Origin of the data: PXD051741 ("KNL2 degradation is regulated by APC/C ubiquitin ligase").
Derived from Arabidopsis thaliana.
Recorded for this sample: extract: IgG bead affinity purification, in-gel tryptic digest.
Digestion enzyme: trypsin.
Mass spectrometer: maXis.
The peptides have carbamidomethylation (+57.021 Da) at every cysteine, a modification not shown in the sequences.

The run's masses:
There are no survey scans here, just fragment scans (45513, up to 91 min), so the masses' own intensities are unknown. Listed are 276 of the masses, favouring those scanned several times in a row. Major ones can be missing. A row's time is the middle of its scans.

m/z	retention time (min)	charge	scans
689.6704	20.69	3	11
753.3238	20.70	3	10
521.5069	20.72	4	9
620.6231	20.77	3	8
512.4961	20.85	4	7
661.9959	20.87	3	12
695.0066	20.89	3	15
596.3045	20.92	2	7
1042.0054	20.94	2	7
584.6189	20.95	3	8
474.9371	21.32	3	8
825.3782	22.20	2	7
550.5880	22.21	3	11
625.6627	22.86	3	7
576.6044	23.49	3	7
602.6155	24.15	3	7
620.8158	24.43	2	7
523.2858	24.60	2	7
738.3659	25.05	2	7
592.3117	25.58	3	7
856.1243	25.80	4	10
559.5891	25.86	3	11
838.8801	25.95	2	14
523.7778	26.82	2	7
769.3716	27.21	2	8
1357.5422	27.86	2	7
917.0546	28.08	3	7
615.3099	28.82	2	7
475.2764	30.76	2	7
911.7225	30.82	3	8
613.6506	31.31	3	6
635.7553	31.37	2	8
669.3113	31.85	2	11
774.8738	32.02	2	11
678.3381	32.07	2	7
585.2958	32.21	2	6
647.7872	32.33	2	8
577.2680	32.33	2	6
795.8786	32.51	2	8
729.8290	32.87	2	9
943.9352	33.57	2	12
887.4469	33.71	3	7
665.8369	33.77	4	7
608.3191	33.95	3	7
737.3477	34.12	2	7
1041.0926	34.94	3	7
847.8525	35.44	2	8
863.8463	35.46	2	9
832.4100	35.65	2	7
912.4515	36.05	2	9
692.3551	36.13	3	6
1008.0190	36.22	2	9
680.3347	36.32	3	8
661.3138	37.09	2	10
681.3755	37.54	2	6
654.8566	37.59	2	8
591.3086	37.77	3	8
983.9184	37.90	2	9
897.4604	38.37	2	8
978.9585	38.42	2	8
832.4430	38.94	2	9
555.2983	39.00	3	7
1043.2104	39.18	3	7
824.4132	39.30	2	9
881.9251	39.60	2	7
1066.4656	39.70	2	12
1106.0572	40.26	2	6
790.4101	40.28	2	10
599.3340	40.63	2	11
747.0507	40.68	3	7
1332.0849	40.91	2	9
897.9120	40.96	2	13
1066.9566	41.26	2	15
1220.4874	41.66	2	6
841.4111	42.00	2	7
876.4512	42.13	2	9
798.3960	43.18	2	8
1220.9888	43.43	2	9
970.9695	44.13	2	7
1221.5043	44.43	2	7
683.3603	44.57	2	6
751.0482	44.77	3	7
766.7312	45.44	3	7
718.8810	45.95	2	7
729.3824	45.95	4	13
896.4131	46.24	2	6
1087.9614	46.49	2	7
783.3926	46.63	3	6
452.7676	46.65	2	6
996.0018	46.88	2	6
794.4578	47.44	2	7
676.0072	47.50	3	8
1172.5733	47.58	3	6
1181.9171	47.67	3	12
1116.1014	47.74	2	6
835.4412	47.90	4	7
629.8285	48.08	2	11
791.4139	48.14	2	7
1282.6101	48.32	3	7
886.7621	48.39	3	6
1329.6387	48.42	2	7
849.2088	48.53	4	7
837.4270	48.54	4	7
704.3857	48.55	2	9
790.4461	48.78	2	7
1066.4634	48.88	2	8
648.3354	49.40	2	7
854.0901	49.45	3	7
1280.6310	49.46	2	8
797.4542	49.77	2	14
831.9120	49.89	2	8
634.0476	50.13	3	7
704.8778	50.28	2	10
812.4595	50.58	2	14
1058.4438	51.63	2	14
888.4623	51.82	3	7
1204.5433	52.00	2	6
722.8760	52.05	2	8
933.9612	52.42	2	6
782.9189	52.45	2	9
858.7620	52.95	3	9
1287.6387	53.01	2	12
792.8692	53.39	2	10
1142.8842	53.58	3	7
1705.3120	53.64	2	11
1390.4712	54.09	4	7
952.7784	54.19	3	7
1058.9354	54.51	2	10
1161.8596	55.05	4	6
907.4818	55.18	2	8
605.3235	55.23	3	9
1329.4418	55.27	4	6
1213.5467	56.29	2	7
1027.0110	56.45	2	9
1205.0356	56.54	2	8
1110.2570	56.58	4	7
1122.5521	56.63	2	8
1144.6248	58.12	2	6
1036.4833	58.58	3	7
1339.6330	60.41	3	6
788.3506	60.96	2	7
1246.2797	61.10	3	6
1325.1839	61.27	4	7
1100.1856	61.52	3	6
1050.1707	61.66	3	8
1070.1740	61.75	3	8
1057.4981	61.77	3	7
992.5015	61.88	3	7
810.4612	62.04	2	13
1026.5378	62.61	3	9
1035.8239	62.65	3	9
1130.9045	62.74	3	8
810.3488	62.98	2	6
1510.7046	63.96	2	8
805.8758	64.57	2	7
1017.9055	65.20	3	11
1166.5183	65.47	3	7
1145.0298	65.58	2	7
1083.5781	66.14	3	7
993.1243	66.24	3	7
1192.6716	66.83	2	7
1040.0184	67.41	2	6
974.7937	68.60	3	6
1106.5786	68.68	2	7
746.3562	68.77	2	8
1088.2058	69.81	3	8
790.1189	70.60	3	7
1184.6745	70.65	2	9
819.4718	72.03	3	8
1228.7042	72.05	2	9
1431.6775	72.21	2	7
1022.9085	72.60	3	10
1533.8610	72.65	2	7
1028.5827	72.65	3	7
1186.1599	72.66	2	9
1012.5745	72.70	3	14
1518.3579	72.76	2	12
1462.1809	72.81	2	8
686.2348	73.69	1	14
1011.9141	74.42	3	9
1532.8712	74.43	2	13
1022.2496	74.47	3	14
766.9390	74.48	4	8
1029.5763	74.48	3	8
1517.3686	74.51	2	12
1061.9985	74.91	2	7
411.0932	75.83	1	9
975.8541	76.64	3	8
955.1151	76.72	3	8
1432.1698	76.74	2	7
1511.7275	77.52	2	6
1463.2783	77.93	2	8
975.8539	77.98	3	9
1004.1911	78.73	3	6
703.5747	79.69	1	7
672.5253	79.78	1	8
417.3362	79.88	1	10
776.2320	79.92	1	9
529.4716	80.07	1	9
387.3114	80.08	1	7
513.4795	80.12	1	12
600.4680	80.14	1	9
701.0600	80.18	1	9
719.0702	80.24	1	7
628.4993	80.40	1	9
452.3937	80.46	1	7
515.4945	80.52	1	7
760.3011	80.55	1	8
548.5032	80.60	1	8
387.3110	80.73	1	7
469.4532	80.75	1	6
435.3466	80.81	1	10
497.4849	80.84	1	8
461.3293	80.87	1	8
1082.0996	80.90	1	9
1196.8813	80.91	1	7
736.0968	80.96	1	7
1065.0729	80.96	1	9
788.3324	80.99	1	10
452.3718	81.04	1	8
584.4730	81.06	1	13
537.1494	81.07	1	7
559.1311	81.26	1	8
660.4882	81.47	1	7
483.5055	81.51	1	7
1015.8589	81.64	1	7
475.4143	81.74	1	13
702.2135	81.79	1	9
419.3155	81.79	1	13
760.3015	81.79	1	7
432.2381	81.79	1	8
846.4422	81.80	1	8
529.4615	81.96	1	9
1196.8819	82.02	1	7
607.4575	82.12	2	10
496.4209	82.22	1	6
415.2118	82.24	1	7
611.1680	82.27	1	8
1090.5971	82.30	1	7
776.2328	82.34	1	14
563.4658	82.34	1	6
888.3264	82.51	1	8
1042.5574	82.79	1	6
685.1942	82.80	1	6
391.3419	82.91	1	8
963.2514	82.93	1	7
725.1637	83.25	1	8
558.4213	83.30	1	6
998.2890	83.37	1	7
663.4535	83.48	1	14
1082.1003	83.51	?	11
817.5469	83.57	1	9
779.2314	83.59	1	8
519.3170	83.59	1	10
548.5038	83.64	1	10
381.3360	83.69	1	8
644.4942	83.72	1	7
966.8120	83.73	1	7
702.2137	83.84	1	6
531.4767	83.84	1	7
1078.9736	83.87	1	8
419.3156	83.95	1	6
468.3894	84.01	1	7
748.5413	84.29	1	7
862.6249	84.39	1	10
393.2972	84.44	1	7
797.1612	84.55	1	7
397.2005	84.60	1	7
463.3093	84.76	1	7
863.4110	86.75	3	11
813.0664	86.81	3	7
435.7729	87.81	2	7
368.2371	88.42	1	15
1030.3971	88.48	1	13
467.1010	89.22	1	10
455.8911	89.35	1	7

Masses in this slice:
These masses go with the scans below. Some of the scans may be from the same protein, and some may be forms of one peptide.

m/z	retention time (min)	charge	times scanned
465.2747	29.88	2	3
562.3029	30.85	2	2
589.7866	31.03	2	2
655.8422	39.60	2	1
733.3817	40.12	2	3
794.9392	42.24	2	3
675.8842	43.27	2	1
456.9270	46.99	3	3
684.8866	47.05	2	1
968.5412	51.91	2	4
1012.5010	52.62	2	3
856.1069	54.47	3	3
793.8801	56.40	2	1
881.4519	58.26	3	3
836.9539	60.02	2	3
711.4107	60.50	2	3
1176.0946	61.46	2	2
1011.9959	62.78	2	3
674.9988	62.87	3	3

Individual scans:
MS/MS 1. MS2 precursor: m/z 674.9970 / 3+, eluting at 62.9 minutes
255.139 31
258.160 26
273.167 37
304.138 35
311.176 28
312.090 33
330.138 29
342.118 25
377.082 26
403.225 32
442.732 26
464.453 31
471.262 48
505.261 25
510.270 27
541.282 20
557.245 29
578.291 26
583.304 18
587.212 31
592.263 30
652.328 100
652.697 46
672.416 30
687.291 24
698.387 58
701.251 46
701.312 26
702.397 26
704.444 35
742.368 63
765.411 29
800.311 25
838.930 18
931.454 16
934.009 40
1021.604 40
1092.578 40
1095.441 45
Match: DENCLSVIAQQLFDSVGK
Confidence in the match: about even, 60%
Protein: Nuclear pore complex protein NUP85 (NUP85, Q8RXH2), if the peptide is right
Assigned peaks:
- y5, 505.26
- y6, 652.33
- b6-H2O, 701.25
- y7, 765.41
- b7-H2O, 800.31
- y10, 1092.58

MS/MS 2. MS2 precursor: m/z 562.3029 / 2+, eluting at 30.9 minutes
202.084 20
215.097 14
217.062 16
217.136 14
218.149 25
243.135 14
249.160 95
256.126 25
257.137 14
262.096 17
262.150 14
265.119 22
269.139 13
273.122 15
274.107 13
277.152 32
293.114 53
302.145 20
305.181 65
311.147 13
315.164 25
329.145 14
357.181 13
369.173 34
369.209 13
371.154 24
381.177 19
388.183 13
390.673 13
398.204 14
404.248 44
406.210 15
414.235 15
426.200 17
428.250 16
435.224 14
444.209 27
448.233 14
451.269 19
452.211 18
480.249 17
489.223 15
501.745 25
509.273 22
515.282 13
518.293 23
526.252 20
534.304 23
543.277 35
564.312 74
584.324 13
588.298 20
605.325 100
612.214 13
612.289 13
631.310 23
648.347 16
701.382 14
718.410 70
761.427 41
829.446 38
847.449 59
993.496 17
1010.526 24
Match: LYELSNVSAK
Confidence in the match: almost certain, 99%
Protein: Nuclear pore complex protein NUP85 (NUP85, Q8RXH2)
Assigned peaks:
- y2, 218.15
- a2, 249.16
- b2, 277.15
- y3, 305.18
- int(LSN), 315.16
- b3-H2O, 388.18
- y4, 404.25
- int(LSNV), 414.24
- int(ELSN), 444.21
- y5, 518.29
- b5-H2O, 588.30
- y6, 605.33
- y7-NH3, 701.38
- y7, 718.41
- y8-H2O, 829.45
- y8, 847.45
- y9-NH3, 993.50
- y9, 1010.53

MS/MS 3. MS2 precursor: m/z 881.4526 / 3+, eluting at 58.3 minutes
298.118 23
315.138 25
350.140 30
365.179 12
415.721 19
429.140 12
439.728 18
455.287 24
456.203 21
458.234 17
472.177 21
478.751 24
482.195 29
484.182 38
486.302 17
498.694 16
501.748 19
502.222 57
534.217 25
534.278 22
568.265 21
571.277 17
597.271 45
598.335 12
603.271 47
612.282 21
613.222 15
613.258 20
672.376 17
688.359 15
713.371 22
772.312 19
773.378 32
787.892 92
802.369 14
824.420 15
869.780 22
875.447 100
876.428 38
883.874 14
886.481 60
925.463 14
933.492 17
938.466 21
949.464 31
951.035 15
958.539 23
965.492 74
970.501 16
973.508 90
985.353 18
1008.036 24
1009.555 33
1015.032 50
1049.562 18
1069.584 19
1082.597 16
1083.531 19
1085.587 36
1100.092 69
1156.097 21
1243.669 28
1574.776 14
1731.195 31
Match: QWEGLVELLGSESQISGGLDFLHK
Confidence in the match: highly likely, 90%
Protein: Nuclear pore complex protein NUP85 (NUP85, Q8RXH2)
Assigned peaks:
- b2-NH3, 298.12
- int(LVEL), 455.29
- y9-NH3 2+, 478.75
- b4-NH3, 484.18
- b5-NH3, 597.27
- b6, 713.37
- y15 2+, 787.89
- p-H2O 3+, 875.45
- y8, 886.48
- b8-NH3, 938.47
- y18 2+, 965.49
- y9, 973.51
- y19 2+, 1015.03
- y10-NH3, 1069.58
- y21 2+, 1100.09
- y22-NH3 2+, 1156.10
- y15, 1574.78

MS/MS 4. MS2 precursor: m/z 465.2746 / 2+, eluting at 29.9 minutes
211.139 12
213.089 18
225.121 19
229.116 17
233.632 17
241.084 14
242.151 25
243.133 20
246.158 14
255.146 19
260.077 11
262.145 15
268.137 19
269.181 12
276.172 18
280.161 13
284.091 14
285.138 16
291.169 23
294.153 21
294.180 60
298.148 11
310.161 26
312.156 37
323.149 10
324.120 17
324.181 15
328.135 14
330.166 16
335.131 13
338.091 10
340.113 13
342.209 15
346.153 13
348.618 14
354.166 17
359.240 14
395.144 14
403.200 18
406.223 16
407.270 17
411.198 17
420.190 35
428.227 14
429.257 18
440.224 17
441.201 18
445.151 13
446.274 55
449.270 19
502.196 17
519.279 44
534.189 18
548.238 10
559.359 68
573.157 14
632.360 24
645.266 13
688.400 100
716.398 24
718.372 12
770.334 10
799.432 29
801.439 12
Match: LQELSIAR
Confidence in the match: almost certain, 98%
Protein: Nuclear pore complex protein NUP85 (NUP85, Q8RXH2)
Assigned peaks:
- b2-NH3, 225.12
- b2, 242.15
- y2, 246.16
- int(ELS-H2O), 312.16
- int(ELS), 330.17
- b3-NH3, 354.17
- y3, 359.24
- y4, 446.27
- y5, 559.36
- y6, 688.40
- y7-NH3, 799.43

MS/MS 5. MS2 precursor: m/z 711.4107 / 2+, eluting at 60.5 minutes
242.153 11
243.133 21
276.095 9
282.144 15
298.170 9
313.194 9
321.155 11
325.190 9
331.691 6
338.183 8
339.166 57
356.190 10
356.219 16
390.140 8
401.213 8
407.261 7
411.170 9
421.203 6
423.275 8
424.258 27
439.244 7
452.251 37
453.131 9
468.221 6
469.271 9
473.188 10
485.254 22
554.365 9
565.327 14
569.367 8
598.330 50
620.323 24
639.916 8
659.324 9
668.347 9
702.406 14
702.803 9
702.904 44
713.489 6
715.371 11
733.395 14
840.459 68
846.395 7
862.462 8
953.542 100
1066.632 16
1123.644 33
Match: QGLGLLELLFYR
Confidence in the match: almost certain, 99%
Protein: Nuclear pore complex protein NUP85 (NUP85, Q8RXH2)
Assigned peaks:
- int(LE), 243.13
- b3-NH3, 282.14
- y2-NH3, 321.16
- y2, 338.18
- b4-NH3, 339.17
- b4, 356.19
- int(LLE), 356.22
- b5-NH3, 452.25
- y3-NH3, 468.22
- b5, 469.27
- y3, 485.25
- b6-NH3, 565.33
- y4, 598.33
- p-H2O 2+, 702.41
- p-NH3 2+, 702.90
- y6, 840.46
- y7, 953.54
- y8, 1066.63
- y9, 1123.64

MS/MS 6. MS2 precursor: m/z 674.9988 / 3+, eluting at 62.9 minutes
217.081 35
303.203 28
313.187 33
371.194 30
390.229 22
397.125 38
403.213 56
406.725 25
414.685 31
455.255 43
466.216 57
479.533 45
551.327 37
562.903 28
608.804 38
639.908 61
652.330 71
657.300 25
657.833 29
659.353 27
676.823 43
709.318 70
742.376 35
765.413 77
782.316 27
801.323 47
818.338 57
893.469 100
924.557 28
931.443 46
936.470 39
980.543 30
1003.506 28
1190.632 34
Match: DENCLSVIAQQLFDSVGK
Confidence in the match: highly likely, 90%
Protein: Nuclear pore complex protein NUP85 (NUP85, Q8RXH2)
Assigned peaks:
- a2, 217.08
- y3, 303.20
- int(IAQ), 313.19
- y4, 390.23
- y6, 652.33
- y7, 765.41
- b7-NH3, 801.32
- b7, 818.34
- y8, 893.47
- y9-H2O, 1003.51

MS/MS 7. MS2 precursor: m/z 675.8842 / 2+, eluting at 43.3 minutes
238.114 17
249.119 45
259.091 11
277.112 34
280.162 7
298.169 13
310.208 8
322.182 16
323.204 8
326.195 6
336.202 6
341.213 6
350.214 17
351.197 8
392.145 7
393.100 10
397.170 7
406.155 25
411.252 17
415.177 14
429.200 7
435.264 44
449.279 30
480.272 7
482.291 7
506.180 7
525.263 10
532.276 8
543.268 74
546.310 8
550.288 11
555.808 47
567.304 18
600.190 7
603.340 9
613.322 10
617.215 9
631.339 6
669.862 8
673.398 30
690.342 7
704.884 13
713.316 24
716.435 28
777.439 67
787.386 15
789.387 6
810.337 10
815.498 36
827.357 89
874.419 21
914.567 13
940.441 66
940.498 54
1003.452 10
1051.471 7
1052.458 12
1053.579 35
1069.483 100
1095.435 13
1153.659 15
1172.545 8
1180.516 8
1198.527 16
Match: TPVLYPLSYGLK
Confidence in the match: highly likely, 85%
Protein: Nuclear pore complex protein NUP85 (NUP85, Q8RXH2)
Assigned peaks:
- b3-H2O, 280.16
- b3, 298.17
- b4, 411.25
- y4, 480.27
- y5, 567.30
- y7, 777.44
- y8, 940.50
- y9, 1053.58

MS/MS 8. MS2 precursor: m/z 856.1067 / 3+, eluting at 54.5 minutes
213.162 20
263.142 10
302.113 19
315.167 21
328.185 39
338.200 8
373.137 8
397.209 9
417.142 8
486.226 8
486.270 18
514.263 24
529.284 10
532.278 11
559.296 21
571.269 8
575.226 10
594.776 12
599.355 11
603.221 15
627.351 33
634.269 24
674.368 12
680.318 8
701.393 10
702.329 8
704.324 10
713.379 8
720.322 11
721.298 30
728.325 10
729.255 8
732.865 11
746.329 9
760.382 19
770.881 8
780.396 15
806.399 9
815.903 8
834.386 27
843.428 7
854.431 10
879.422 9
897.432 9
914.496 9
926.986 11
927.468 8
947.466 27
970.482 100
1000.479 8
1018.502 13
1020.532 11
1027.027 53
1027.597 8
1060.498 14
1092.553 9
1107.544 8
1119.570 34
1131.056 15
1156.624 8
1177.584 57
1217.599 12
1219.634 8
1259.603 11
Match: LVDWLSEYDILLSSSHPTIYSK
Confidence in the match: highly likely, 90%
Protein: Nuclear pore complex protein NUP85 (NUP85, Q8RXH2)
Assigned peaks:
- b2, 213.16
- b3, 328.19
- y3, 397.21
- a4, 486.27
- b4, 514.26
- a5, 599.36
- b5, 627.35
- b7, 843.43
- y16 2+, 926.99
- y17 2+, 970.48
- y18-NH3 2+, 1018.50
- y18 2+, 1027.03
- y20 2+, 1177.58
- y11, 1219.63

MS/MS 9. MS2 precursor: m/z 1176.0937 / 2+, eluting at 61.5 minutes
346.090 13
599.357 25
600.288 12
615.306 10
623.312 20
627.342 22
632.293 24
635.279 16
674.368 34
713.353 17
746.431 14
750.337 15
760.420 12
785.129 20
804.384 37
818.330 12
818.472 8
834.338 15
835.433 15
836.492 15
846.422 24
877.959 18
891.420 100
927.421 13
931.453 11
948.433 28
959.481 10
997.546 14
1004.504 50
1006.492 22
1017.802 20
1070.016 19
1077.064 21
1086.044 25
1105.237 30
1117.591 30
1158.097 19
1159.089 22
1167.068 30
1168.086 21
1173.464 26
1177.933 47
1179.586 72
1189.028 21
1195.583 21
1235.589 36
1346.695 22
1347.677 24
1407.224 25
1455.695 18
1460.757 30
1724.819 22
Relative to scan 8, the neutral mass is about 215.13 Da lighter. Shared peaks include scan 8's b5. Shifted by that mass, divided by the ion's charge: that scan's y11 to 1004.50 (y9 here), y20 2+ to 1070.02 (y18 2+ here).
Match: LVDWLSEYDILLSSSHPTIY
Confidence in the match: highly likely, 90%
Protein: Nuclear pore complex protein NUP85 (NUP85, Q8RXH2)
Assigned peaks:
- a5, 599.36
- b5, 627.34
- y7, 804.38
- y8, 891.42
- y9, 1004.50
- b8, 1006.49
- y18 2+, 1070.02
- y10, 1117.59
- p-H2O 2+, 1167.07
- b11, 1347.68
- b12, 1460.76
- y15, 1724.82

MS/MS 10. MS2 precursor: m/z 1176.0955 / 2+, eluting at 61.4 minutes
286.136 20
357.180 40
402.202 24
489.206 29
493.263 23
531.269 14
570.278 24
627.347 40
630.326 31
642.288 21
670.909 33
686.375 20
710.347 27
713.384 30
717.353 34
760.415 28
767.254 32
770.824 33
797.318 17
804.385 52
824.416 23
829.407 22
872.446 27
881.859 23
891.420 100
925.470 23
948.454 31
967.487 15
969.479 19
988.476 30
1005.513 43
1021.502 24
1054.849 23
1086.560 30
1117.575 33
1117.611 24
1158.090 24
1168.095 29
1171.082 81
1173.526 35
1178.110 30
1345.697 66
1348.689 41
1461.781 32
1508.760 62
The same precursor as scan 9 and at about the same time. Recurring here: that scan's b5, y7, y8 and y10.
Match: LVDWLSEYDILLSSSHPTIY
Confidence in the match: highly likely, 90%
Protein: Nuclear pore complex protein NUP85 (NUP85, Q8RXH2)
Assigned peaks:
- y4, 493.26
- b5, 627.35
- y5, 630.33
- y6, 717.35
- y7, 804.39
- y8, 891.42
- b17-H2O 2+, 969.48
- b8-H2O, 988.48
- y10, 1117.58
- y12, 1345.70
- y13, 1508.76

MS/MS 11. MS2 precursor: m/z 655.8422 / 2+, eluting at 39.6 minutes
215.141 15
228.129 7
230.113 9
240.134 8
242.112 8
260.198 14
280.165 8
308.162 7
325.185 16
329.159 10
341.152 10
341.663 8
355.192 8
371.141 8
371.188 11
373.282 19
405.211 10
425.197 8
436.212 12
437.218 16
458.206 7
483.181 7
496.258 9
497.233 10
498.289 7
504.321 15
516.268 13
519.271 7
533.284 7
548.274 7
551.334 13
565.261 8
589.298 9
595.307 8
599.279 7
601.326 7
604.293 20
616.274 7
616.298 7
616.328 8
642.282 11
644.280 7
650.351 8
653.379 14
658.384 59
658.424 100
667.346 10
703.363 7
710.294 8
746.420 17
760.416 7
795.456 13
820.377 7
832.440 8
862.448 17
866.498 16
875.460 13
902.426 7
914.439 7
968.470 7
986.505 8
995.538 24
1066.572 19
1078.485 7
Match: (pyro)-QPVQENQMLIK
Confidence in the match: almost certain, 99%
Protein: Nuclear pore complex protein NUP85 (NUP85, Q8RXH2)
Assigned peaks:
- y2, 260.20
- a3, 280.17
- b3, 308.16
- y3, 373.28
- b4, 436.21
- y4, 504.32
- b5, 565.26
- y6, 746.42
- y7, 875.46
- y8-NH3, 986.51

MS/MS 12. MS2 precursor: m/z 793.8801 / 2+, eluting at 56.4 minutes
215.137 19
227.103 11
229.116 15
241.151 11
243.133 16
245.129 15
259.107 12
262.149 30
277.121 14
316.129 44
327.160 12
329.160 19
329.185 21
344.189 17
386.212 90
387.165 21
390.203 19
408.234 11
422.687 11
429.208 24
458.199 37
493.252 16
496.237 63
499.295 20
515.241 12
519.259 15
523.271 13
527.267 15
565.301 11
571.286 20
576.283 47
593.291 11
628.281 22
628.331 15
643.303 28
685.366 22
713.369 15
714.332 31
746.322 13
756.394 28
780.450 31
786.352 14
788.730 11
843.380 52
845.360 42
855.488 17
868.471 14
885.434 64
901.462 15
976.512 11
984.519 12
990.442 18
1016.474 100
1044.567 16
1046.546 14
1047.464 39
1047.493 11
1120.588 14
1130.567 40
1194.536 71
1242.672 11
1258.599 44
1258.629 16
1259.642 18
Match: AAWELMELFYADK
Confidence in the match: almost certain, 99%
Protein: Nuclear pore complex protein NUP85 (NUP85, Q8RXH2)
Assigned peaks:
- b3, 329.16
- int(AWE), 387.17
- int(ELF), 390.20
- b4, 458.20
- y4, 496.24
- b5, 571.29
- y5, 643.30
- y11-NH3 2+, 714.33
- y6, 756.39
- y7, 885.43
- y8, 1016.47
- y10, 1258.60

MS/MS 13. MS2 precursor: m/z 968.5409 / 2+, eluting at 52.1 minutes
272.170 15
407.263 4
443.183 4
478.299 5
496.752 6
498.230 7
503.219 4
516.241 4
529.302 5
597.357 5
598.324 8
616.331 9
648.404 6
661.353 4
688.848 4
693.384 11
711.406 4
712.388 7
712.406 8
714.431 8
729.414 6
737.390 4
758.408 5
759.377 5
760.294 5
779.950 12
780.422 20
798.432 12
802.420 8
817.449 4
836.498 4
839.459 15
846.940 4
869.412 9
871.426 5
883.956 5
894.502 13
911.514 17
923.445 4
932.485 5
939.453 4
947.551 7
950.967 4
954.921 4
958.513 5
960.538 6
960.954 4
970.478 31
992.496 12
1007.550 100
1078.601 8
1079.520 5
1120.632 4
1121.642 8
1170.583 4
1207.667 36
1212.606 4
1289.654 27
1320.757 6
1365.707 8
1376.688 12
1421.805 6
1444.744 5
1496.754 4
Match: SLLSNTISLPAPLIEDPR
Confidence in the match: highly likely, 90%
Protein: Nuclear pore complex protein NUP85 (NUP85, Q8RXH2)
Assigned peaks:
- y2, 272.17
- y4-H2O, 498.23
- y4, 516.24
- b6-H2O, 598.32
- b6, 616.33
- y13 2+, 711.41
- b7-NH3, 712.39
- b7, 729.41
- b8-H2O, 798.43
- y7, 839.46
- b9-H2O, 911.51
- y9, 1007.55
- y10, 1120.63
- y11, 1207.67
- y12, 1320.76
- y13, 1421.81

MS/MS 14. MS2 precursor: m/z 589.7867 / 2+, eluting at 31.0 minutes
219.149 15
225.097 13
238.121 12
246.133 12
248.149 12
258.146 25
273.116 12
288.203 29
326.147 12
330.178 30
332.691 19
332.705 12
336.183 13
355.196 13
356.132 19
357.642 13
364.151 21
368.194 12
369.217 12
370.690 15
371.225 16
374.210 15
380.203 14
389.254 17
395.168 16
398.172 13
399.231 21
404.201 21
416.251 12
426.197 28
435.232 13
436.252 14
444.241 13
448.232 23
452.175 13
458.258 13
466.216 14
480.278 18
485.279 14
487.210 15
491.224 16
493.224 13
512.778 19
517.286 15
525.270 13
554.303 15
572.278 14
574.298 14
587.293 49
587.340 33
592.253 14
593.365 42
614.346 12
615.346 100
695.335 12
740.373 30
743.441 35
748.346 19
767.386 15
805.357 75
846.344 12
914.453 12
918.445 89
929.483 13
Match: IM(ox)IGNADCLR
Confidence in the match: almost certain, 99%
Protein: Nuclear pore complex protein NUP85 (NUP85, Q8RXH2)
Assigned peaks:
- y2, 288.20
- b3, 374.21
- y3, 448.23
- y6, 748.35
- y7, 805.36
- y8, 918.45

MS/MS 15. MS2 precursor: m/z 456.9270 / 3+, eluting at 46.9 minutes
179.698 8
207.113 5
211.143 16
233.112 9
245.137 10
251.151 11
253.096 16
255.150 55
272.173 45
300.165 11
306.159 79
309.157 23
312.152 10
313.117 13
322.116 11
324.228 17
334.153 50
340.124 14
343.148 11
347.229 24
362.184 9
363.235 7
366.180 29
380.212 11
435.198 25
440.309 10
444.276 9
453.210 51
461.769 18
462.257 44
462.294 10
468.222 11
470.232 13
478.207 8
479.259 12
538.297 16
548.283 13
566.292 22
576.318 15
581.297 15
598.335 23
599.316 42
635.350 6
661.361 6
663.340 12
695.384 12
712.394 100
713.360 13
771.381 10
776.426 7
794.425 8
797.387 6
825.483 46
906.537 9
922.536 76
Match: FWLPLLHDSLK
Confidence in the match: almost certain, 99%
Protein: Nuclear pore complex protein NUP85 (NUP85, Q8RXH2)
Assigned peaks:
- int(LP), 211.14
- int(LH), 251.15
- int(HD), 253.10
- y5 2+, 300.17
- a2, 306.16
- int(HDS-H2O), 322.12
- int(LPL), 324.23
- b2, 334.15
- int(HDS), 340.12
- y3, 347.23
- int(LHD), 366.18
- int(LHDS), 453.21
- y8 2+, 461.77
- y4, 462.26
- int(LLHD), 479.26
- int(PLLHD), 576.32
- y5-H2O, 581.30
- y5, 599.32
- y6-NH3, 695.38
- y6, 712.39
- y7, 825.48
- y8, 922.54

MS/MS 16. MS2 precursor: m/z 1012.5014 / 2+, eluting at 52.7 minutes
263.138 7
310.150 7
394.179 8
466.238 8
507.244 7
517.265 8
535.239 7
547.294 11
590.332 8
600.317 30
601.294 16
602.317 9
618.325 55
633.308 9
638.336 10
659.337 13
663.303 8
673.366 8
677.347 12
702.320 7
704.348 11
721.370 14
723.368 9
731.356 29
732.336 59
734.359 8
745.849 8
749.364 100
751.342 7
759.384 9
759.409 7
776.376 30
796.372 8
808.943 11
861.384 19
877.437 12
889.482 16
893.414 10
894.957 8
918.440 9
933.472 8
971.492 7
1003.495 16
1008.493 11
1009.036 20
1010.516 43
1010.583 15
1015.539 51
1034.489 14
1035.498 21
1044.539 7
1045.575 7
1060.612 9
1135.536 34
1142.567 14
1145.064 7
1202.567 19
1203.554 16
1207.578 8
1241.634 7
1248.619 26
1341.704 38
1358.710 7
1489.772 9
Match: YEELAGLLTPFGEDGVSAR
Confidence in the match: highly likely, 90%
Protein: Serine/threonine-protein kinase Nek7 (NEK7, Q9LHI7)
Assigned peaks:
- a4, 507.24
- b4, 535.24
- b6, 663.30
- b7, 776.38
- b8, 889.48
- p-H2O 2+, 1003.50
- y10, 1034.49
- y11, 1135.54
- y12, 1248.62
- y15, 1489.77

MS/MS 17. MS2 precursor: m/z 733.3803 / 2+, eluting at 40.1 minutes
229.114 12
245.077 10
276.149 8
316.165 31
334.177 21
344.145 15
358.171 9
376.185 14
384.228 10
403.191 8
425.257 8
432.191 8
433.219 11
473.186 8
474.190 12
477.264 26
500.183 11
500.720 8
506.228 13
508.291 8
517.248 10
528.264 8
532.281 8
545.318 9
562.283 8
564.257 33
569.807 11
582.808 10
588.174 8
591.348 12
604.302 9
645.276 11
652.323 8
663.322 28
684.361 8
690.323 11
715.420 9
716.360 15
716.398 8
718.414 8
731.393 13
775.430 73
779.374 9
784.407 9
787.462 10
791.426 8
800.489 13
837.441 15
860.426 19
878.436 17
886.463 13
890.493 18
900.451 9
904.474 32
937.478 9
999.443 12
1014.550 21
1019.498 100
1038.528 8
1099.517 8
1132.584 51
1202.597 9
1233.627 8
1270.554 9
Match: VSFLDEGGAITAASK
Confidence in the match: highly likely, 90%
Protein: DnaJ protein ERDJ2A (ERDJ2A, Q0WT48)
Assigned peaks:
- b3-H2O, 316.17
- b3, 334.18
- int(FLD), 376.19
- y5, 477.26
- b5, 562.28
- y8, 718.41
- y9, 775.43
- y10-H2O, 886.46
- y10, 904.47
- y11, 1019.50
- y12, 1132.58

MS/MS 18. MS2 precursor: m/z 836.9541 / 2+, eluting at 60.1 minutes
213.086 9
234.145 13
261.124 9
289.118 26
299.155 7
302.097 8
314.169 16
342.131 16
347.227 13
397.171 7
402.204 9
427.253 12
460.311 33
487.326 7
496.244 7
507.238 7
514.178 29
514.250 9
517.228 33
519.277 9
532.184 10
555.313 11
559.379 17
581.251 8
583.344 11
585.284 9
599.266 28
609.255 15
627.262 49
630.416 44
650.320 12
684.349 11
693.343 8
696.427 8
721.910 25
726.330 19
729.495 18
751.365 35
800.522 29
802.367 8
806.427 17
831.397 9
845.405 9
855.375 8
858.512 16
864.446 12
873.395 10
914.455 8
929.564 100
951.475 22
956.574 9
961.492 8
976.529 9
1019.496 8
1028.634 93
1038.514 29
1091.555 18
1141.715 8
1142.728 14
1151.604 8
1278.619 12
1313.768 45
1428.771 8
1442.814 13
Match: ETEN(deam)GLVEAVAVLISK
Confidence in the match: almost certain, 98%
Protein: Nuclear pore complex protein NUP85 (NUP85, Q8RXH2)
Assigned peaks:
- b2-H2O, 213.09
- y2, 234.15
- int(EN(deam)G), 302.10
- b3-H2O, 342.13
- y3, 347.23
- y4, 460.31
- b5-H2O, 514.18
- b5, 532.18
- y5, 559.38
- b6-H2O, 627.26
- y6, 630.42
- y14 2+, 721.91
- b7-H2O, 726.33
- y7, 729.50
- y8, 800.52
- b8-H2O, 855.38
- b8, 873.40
- y9, 929.56
- y10, 1028.63
- y11, 1141.72
- y13, 1313.77
- y14, 1442.81

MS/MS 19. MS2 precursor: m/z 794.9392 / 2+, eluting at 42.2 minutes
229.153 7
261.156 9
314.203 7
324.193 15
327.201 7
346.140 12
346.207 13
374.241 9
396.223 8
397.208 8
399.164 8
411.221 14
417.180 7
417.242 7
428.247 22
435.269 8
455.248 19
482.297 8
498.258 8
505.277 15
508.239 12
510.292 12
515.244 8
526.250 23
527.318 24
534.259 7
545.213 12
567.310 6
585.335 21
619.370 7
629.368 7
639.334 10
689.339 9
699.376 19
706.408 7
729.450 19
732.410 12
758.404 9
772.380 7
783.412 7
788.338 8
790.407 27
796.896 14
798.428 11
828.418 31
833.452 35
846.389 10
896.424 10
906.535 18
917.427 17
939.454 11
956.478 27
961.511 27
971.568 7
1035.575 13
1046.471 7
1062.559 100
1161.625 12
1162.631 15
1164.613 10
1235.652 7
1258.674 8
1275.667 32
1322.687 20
Match: SLLNVTQTNLMLNK
Confidence in the match: almost certain, 99%
Protein: Nuclear pore complex protein NUP85 (NUP85, Q8RXH2)
Assigned peaks:
- y2, 261.16
- b3, 314.20
- int(LNV), 327.20
- y3, 374.24
- b4-NH3, 411.22
- b4, 428.25
- y4, 505.28
- b5-NH3, 510.29
- b5, 527.32
- y6, 732.41
- y7, 833.45
- y8, 961.51
- y9, 1062.56
- y10, 1161.63
- y10 13C, 1162.63
- y11, 1275.67

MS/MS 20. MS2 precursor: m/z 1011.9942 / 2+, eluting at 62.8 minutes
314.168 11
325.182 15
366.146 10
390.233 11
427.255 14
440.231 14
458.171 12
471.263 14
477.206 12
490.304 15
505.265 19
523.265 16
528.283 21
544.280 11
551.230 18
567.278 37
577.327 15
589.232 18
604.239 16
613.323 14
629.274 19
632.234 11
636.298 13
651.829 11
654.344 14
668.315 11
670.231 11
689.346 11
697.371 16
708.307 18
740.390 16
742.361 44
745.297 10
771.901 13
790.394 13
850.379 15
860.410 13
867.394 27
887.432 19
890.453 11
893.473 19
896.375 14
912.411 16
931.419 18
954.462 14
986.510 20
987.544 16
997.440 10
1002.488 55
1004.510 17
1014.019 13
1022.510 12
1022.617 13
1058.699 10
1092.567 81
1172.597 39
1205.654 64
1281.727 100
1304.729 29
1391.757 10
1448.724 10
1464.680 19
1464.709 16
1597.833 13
Match: DENCLSVIAQQLFDSVGK
Confidence in the match: highly likely, 90%
Protein: Nuclear pore complex protein NUP85 (NUP85, Q8RXH2)
Assigned peaks:
- y4, 390.23
- y5, 505.27
- a5, 604.24
- b5, 632.23
- y8, 893.47
- b8, 931.42
- y9-NH3, 1004.51
- y10, 1092.57
- y11, 1205.65
- y12, 1304.73
- y13, 1391.76
Apparently also in the isolation window: EAILDAEPYPILGLFSFK/2 at m/z 1012.04, with b3 314.17, b4 427.26, y4 528.28, b6 613.32, b7 742.36, y11 1281.73

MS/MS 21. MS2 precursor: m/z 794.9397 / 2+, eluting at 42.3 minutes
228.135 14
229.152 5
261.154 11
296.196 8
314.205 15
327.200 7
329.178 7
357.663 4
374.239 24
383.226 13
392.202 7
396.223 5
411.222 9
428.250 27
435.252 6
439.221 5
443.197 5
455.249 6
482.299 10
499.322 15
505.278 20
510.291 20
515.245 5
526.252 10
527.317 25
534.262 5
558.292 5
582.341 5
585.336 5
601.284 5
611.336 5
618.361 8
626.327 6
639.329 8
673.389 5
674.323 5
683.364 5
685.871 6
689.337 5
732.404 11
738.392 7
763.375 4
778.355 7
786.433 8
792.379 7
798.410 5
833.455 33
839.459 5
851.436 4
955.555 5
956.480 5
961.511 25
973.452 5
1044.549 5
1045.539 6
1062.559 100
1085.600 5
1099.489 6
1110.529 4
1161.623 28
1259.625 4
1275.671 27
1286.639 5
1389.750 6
The same precursor as scan 19 and at about the same time. The peaks in common include scan 19's y3, y4, y6, y7, y8, y9, y10 and y11.
Match: SLLNVTQTNLMLNK
Confidence in the match: almost certain, 99%
Protein: Nuclear pore complex protein NUP85 (NUP85, Q8RXH2)
Assigned peaks:
- int(LN), 228.14
- y2, 261.15
- b3-H2O, 296.20
- b3, 314.21
- int(LNV), 327.20
- y3, 374.24
- b4-NH3, 411.22
- b4, 428.25
- a5, 499.32
- y4, 505.28
- b5-NH3, 510.29
- b5, 527.32
- b6-NH3, 611.34
- y5, 618.36
- y12-H2O 2+, 685.87
- y6, 732.40
- p-NH3 2+, 786.43
- y7, 833.46
- b8-H2O, 839.46
- y8, 961.51
- y9-H2O, 1044.55
- y9-NH3, 1045.54
- y9, 1062.56
- y10, 1161.62
- y11, 1275.67

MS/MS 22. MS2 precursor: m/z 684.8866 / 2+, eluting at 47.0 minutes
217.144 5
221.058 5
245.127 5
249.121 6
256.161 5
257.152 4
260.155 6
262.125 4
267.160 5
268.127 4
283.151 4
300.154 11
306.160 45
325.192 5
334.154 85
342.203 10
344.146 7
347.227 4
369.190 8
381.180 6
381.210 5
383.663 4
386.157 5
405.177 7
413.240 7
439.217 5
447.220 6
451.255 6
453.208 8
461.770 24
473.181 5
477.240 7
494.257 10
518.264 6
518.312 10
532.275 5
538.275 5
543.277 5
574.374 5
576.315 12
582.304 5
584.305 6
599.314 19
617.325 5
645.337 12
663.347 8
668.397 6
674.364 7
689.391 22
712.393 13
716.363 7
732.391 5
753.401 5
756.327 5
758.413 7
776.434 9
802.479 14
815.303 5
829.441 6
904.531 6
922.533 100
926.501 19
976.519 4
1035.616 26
The same neutral mass as scan 15, in a different charge state and at about the same time. Shared peaks include scan 15's b2, y3, y5, y6, y8 and y8 2+.
Match: FWLPLLHDSLK
Confidence in the match: almost certain, 99%
Protein: Nuclear pore complex protein NUP85 (NUP85, Q8RXH2)
Assigned peaks:
- a2, 306.16
- b2, 334.15
- y3, 347.23
- y7 2+, 413.24
- int(LHDS), 453.21
- y8 2+, 461.77
- y9 2+, 518.31
- int(PLLHD), 576.32
- y5, 599.31
- int(PLLHDS), 663.35
- y6, 712.39
- y8-H2O, 904.53
- y8, 922.53
- y9, 1035.62

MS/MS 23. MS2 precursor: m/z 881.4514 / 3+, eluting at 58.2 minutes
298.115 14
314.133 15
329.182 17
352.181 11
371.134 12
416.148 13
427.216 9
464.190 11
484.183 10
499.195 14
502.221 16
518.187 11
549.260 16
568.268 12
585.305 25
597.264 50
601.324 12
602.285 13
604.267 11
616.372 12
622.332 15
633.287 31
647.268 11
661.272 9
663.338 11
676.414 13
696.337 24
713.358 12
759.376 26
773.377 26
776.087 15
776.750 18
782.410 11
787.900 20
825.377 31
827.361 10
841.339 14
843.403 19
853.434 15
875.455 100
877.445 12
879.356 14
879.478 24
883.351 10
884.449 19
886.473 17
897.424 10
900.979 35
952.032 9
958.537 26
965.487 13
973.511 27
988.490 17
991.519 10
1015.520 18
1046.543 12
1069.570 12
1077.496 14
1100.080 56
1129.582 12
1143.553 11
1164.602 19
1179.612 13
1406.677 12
The same precursor as scan 3 and at about the same time. The peaks in common include that scan's b6, y8, y9, y15 2+, y18 2+ and y21 2+.
Match: QWEGLVELLGSESQISGGLDFLHK
Confidence in the match: highly likely, 90%
Protein: Nuclear pore complex protein NUP85 (NUP85, Q8RXH2)
Assigned peaks:
- b2-NH3, 298.12
- int(SQI), 329.18
- b4-NH3, 484.18
- b5-NH3, 597.26
- b6-NH3, 696.34
- b6, 713.36
- y14 2+, 759.38
- y15 2+, 787.90
- b7-NH3, 825.38
- p-H2O 3+, 875.46
- y8, 886.47
- y17 2+, 900.98
- y18 2+, 965.49
- y9, 973.51
- y10-NH3, 1069.57
- y21 2+, 1100.08
- y22 2+, 1164.60

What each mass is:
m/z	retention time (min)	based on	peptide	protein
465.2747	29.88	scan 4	LQELSIAR	NUP85
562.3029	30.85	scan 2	LYELSNVSAK	NUP85
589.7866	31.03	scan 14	IM(ox)IGNADCLR	NUP85
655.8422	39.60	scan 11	(pyro)-QPVQENQMLIK	NUP85
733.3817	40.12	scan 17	VSFLDEGGAITAASK	ERDJ2A
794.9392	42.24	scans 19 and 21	SLLNVTQTNLMLNK	NUP85
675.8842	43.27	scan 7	TPVLYPLSYGLK	NUP85
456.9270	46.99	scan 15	FWLPLLHDSLK	NUP85
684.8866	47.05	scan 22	FWLPLLHDSLK	NUP85
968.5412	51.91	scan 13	SLLSNTISLPAPLIEDPR	NUP85
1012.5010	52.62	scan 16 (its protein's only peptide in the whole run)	YEELAGLLTPFGEDGVSAR	NEK7 (rests on one peptide)
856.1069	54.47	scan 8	LVDWLSEYDILLSSSHPTIYSK	NUP85
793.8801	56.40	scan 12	AAWELMELFYADK	NUP85
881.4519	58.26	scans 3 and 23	QWEGLVELLGSESQISGGLDFLHK	NUP85
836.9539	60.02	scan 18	ETEN(deam)GLVEAVAVLISK	NUP85
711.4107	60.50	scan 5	QGLGLLELLFYR	NUP85
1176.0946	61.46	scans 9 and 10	LVDWLSEYDILLSSSHPTIY	NUP85
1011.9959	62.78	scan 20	DENCLSVIAQQLFDSVGK	NUP85
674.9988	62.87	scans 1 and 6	DENCLSVIAQQLFDSVGK	NUP85

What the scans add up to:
- Scans 2, 3, 4, 5, 6, 7, 8, 9, 10, 11, 12, 13, 14, 15, 18, 19, 20, 21, 22 and 23: 15 peptides of Nuclear pore complex protein NUP85 (NUP85, Q8RXH2). These scans cover residues 22-33, 139-156, 170-182, 192-213, 268-283, 344-353, 489-511, 518-527, 554-571, 580-603, 643-653 and 661-682 of its 716 residues. Scan 1 may belong here too.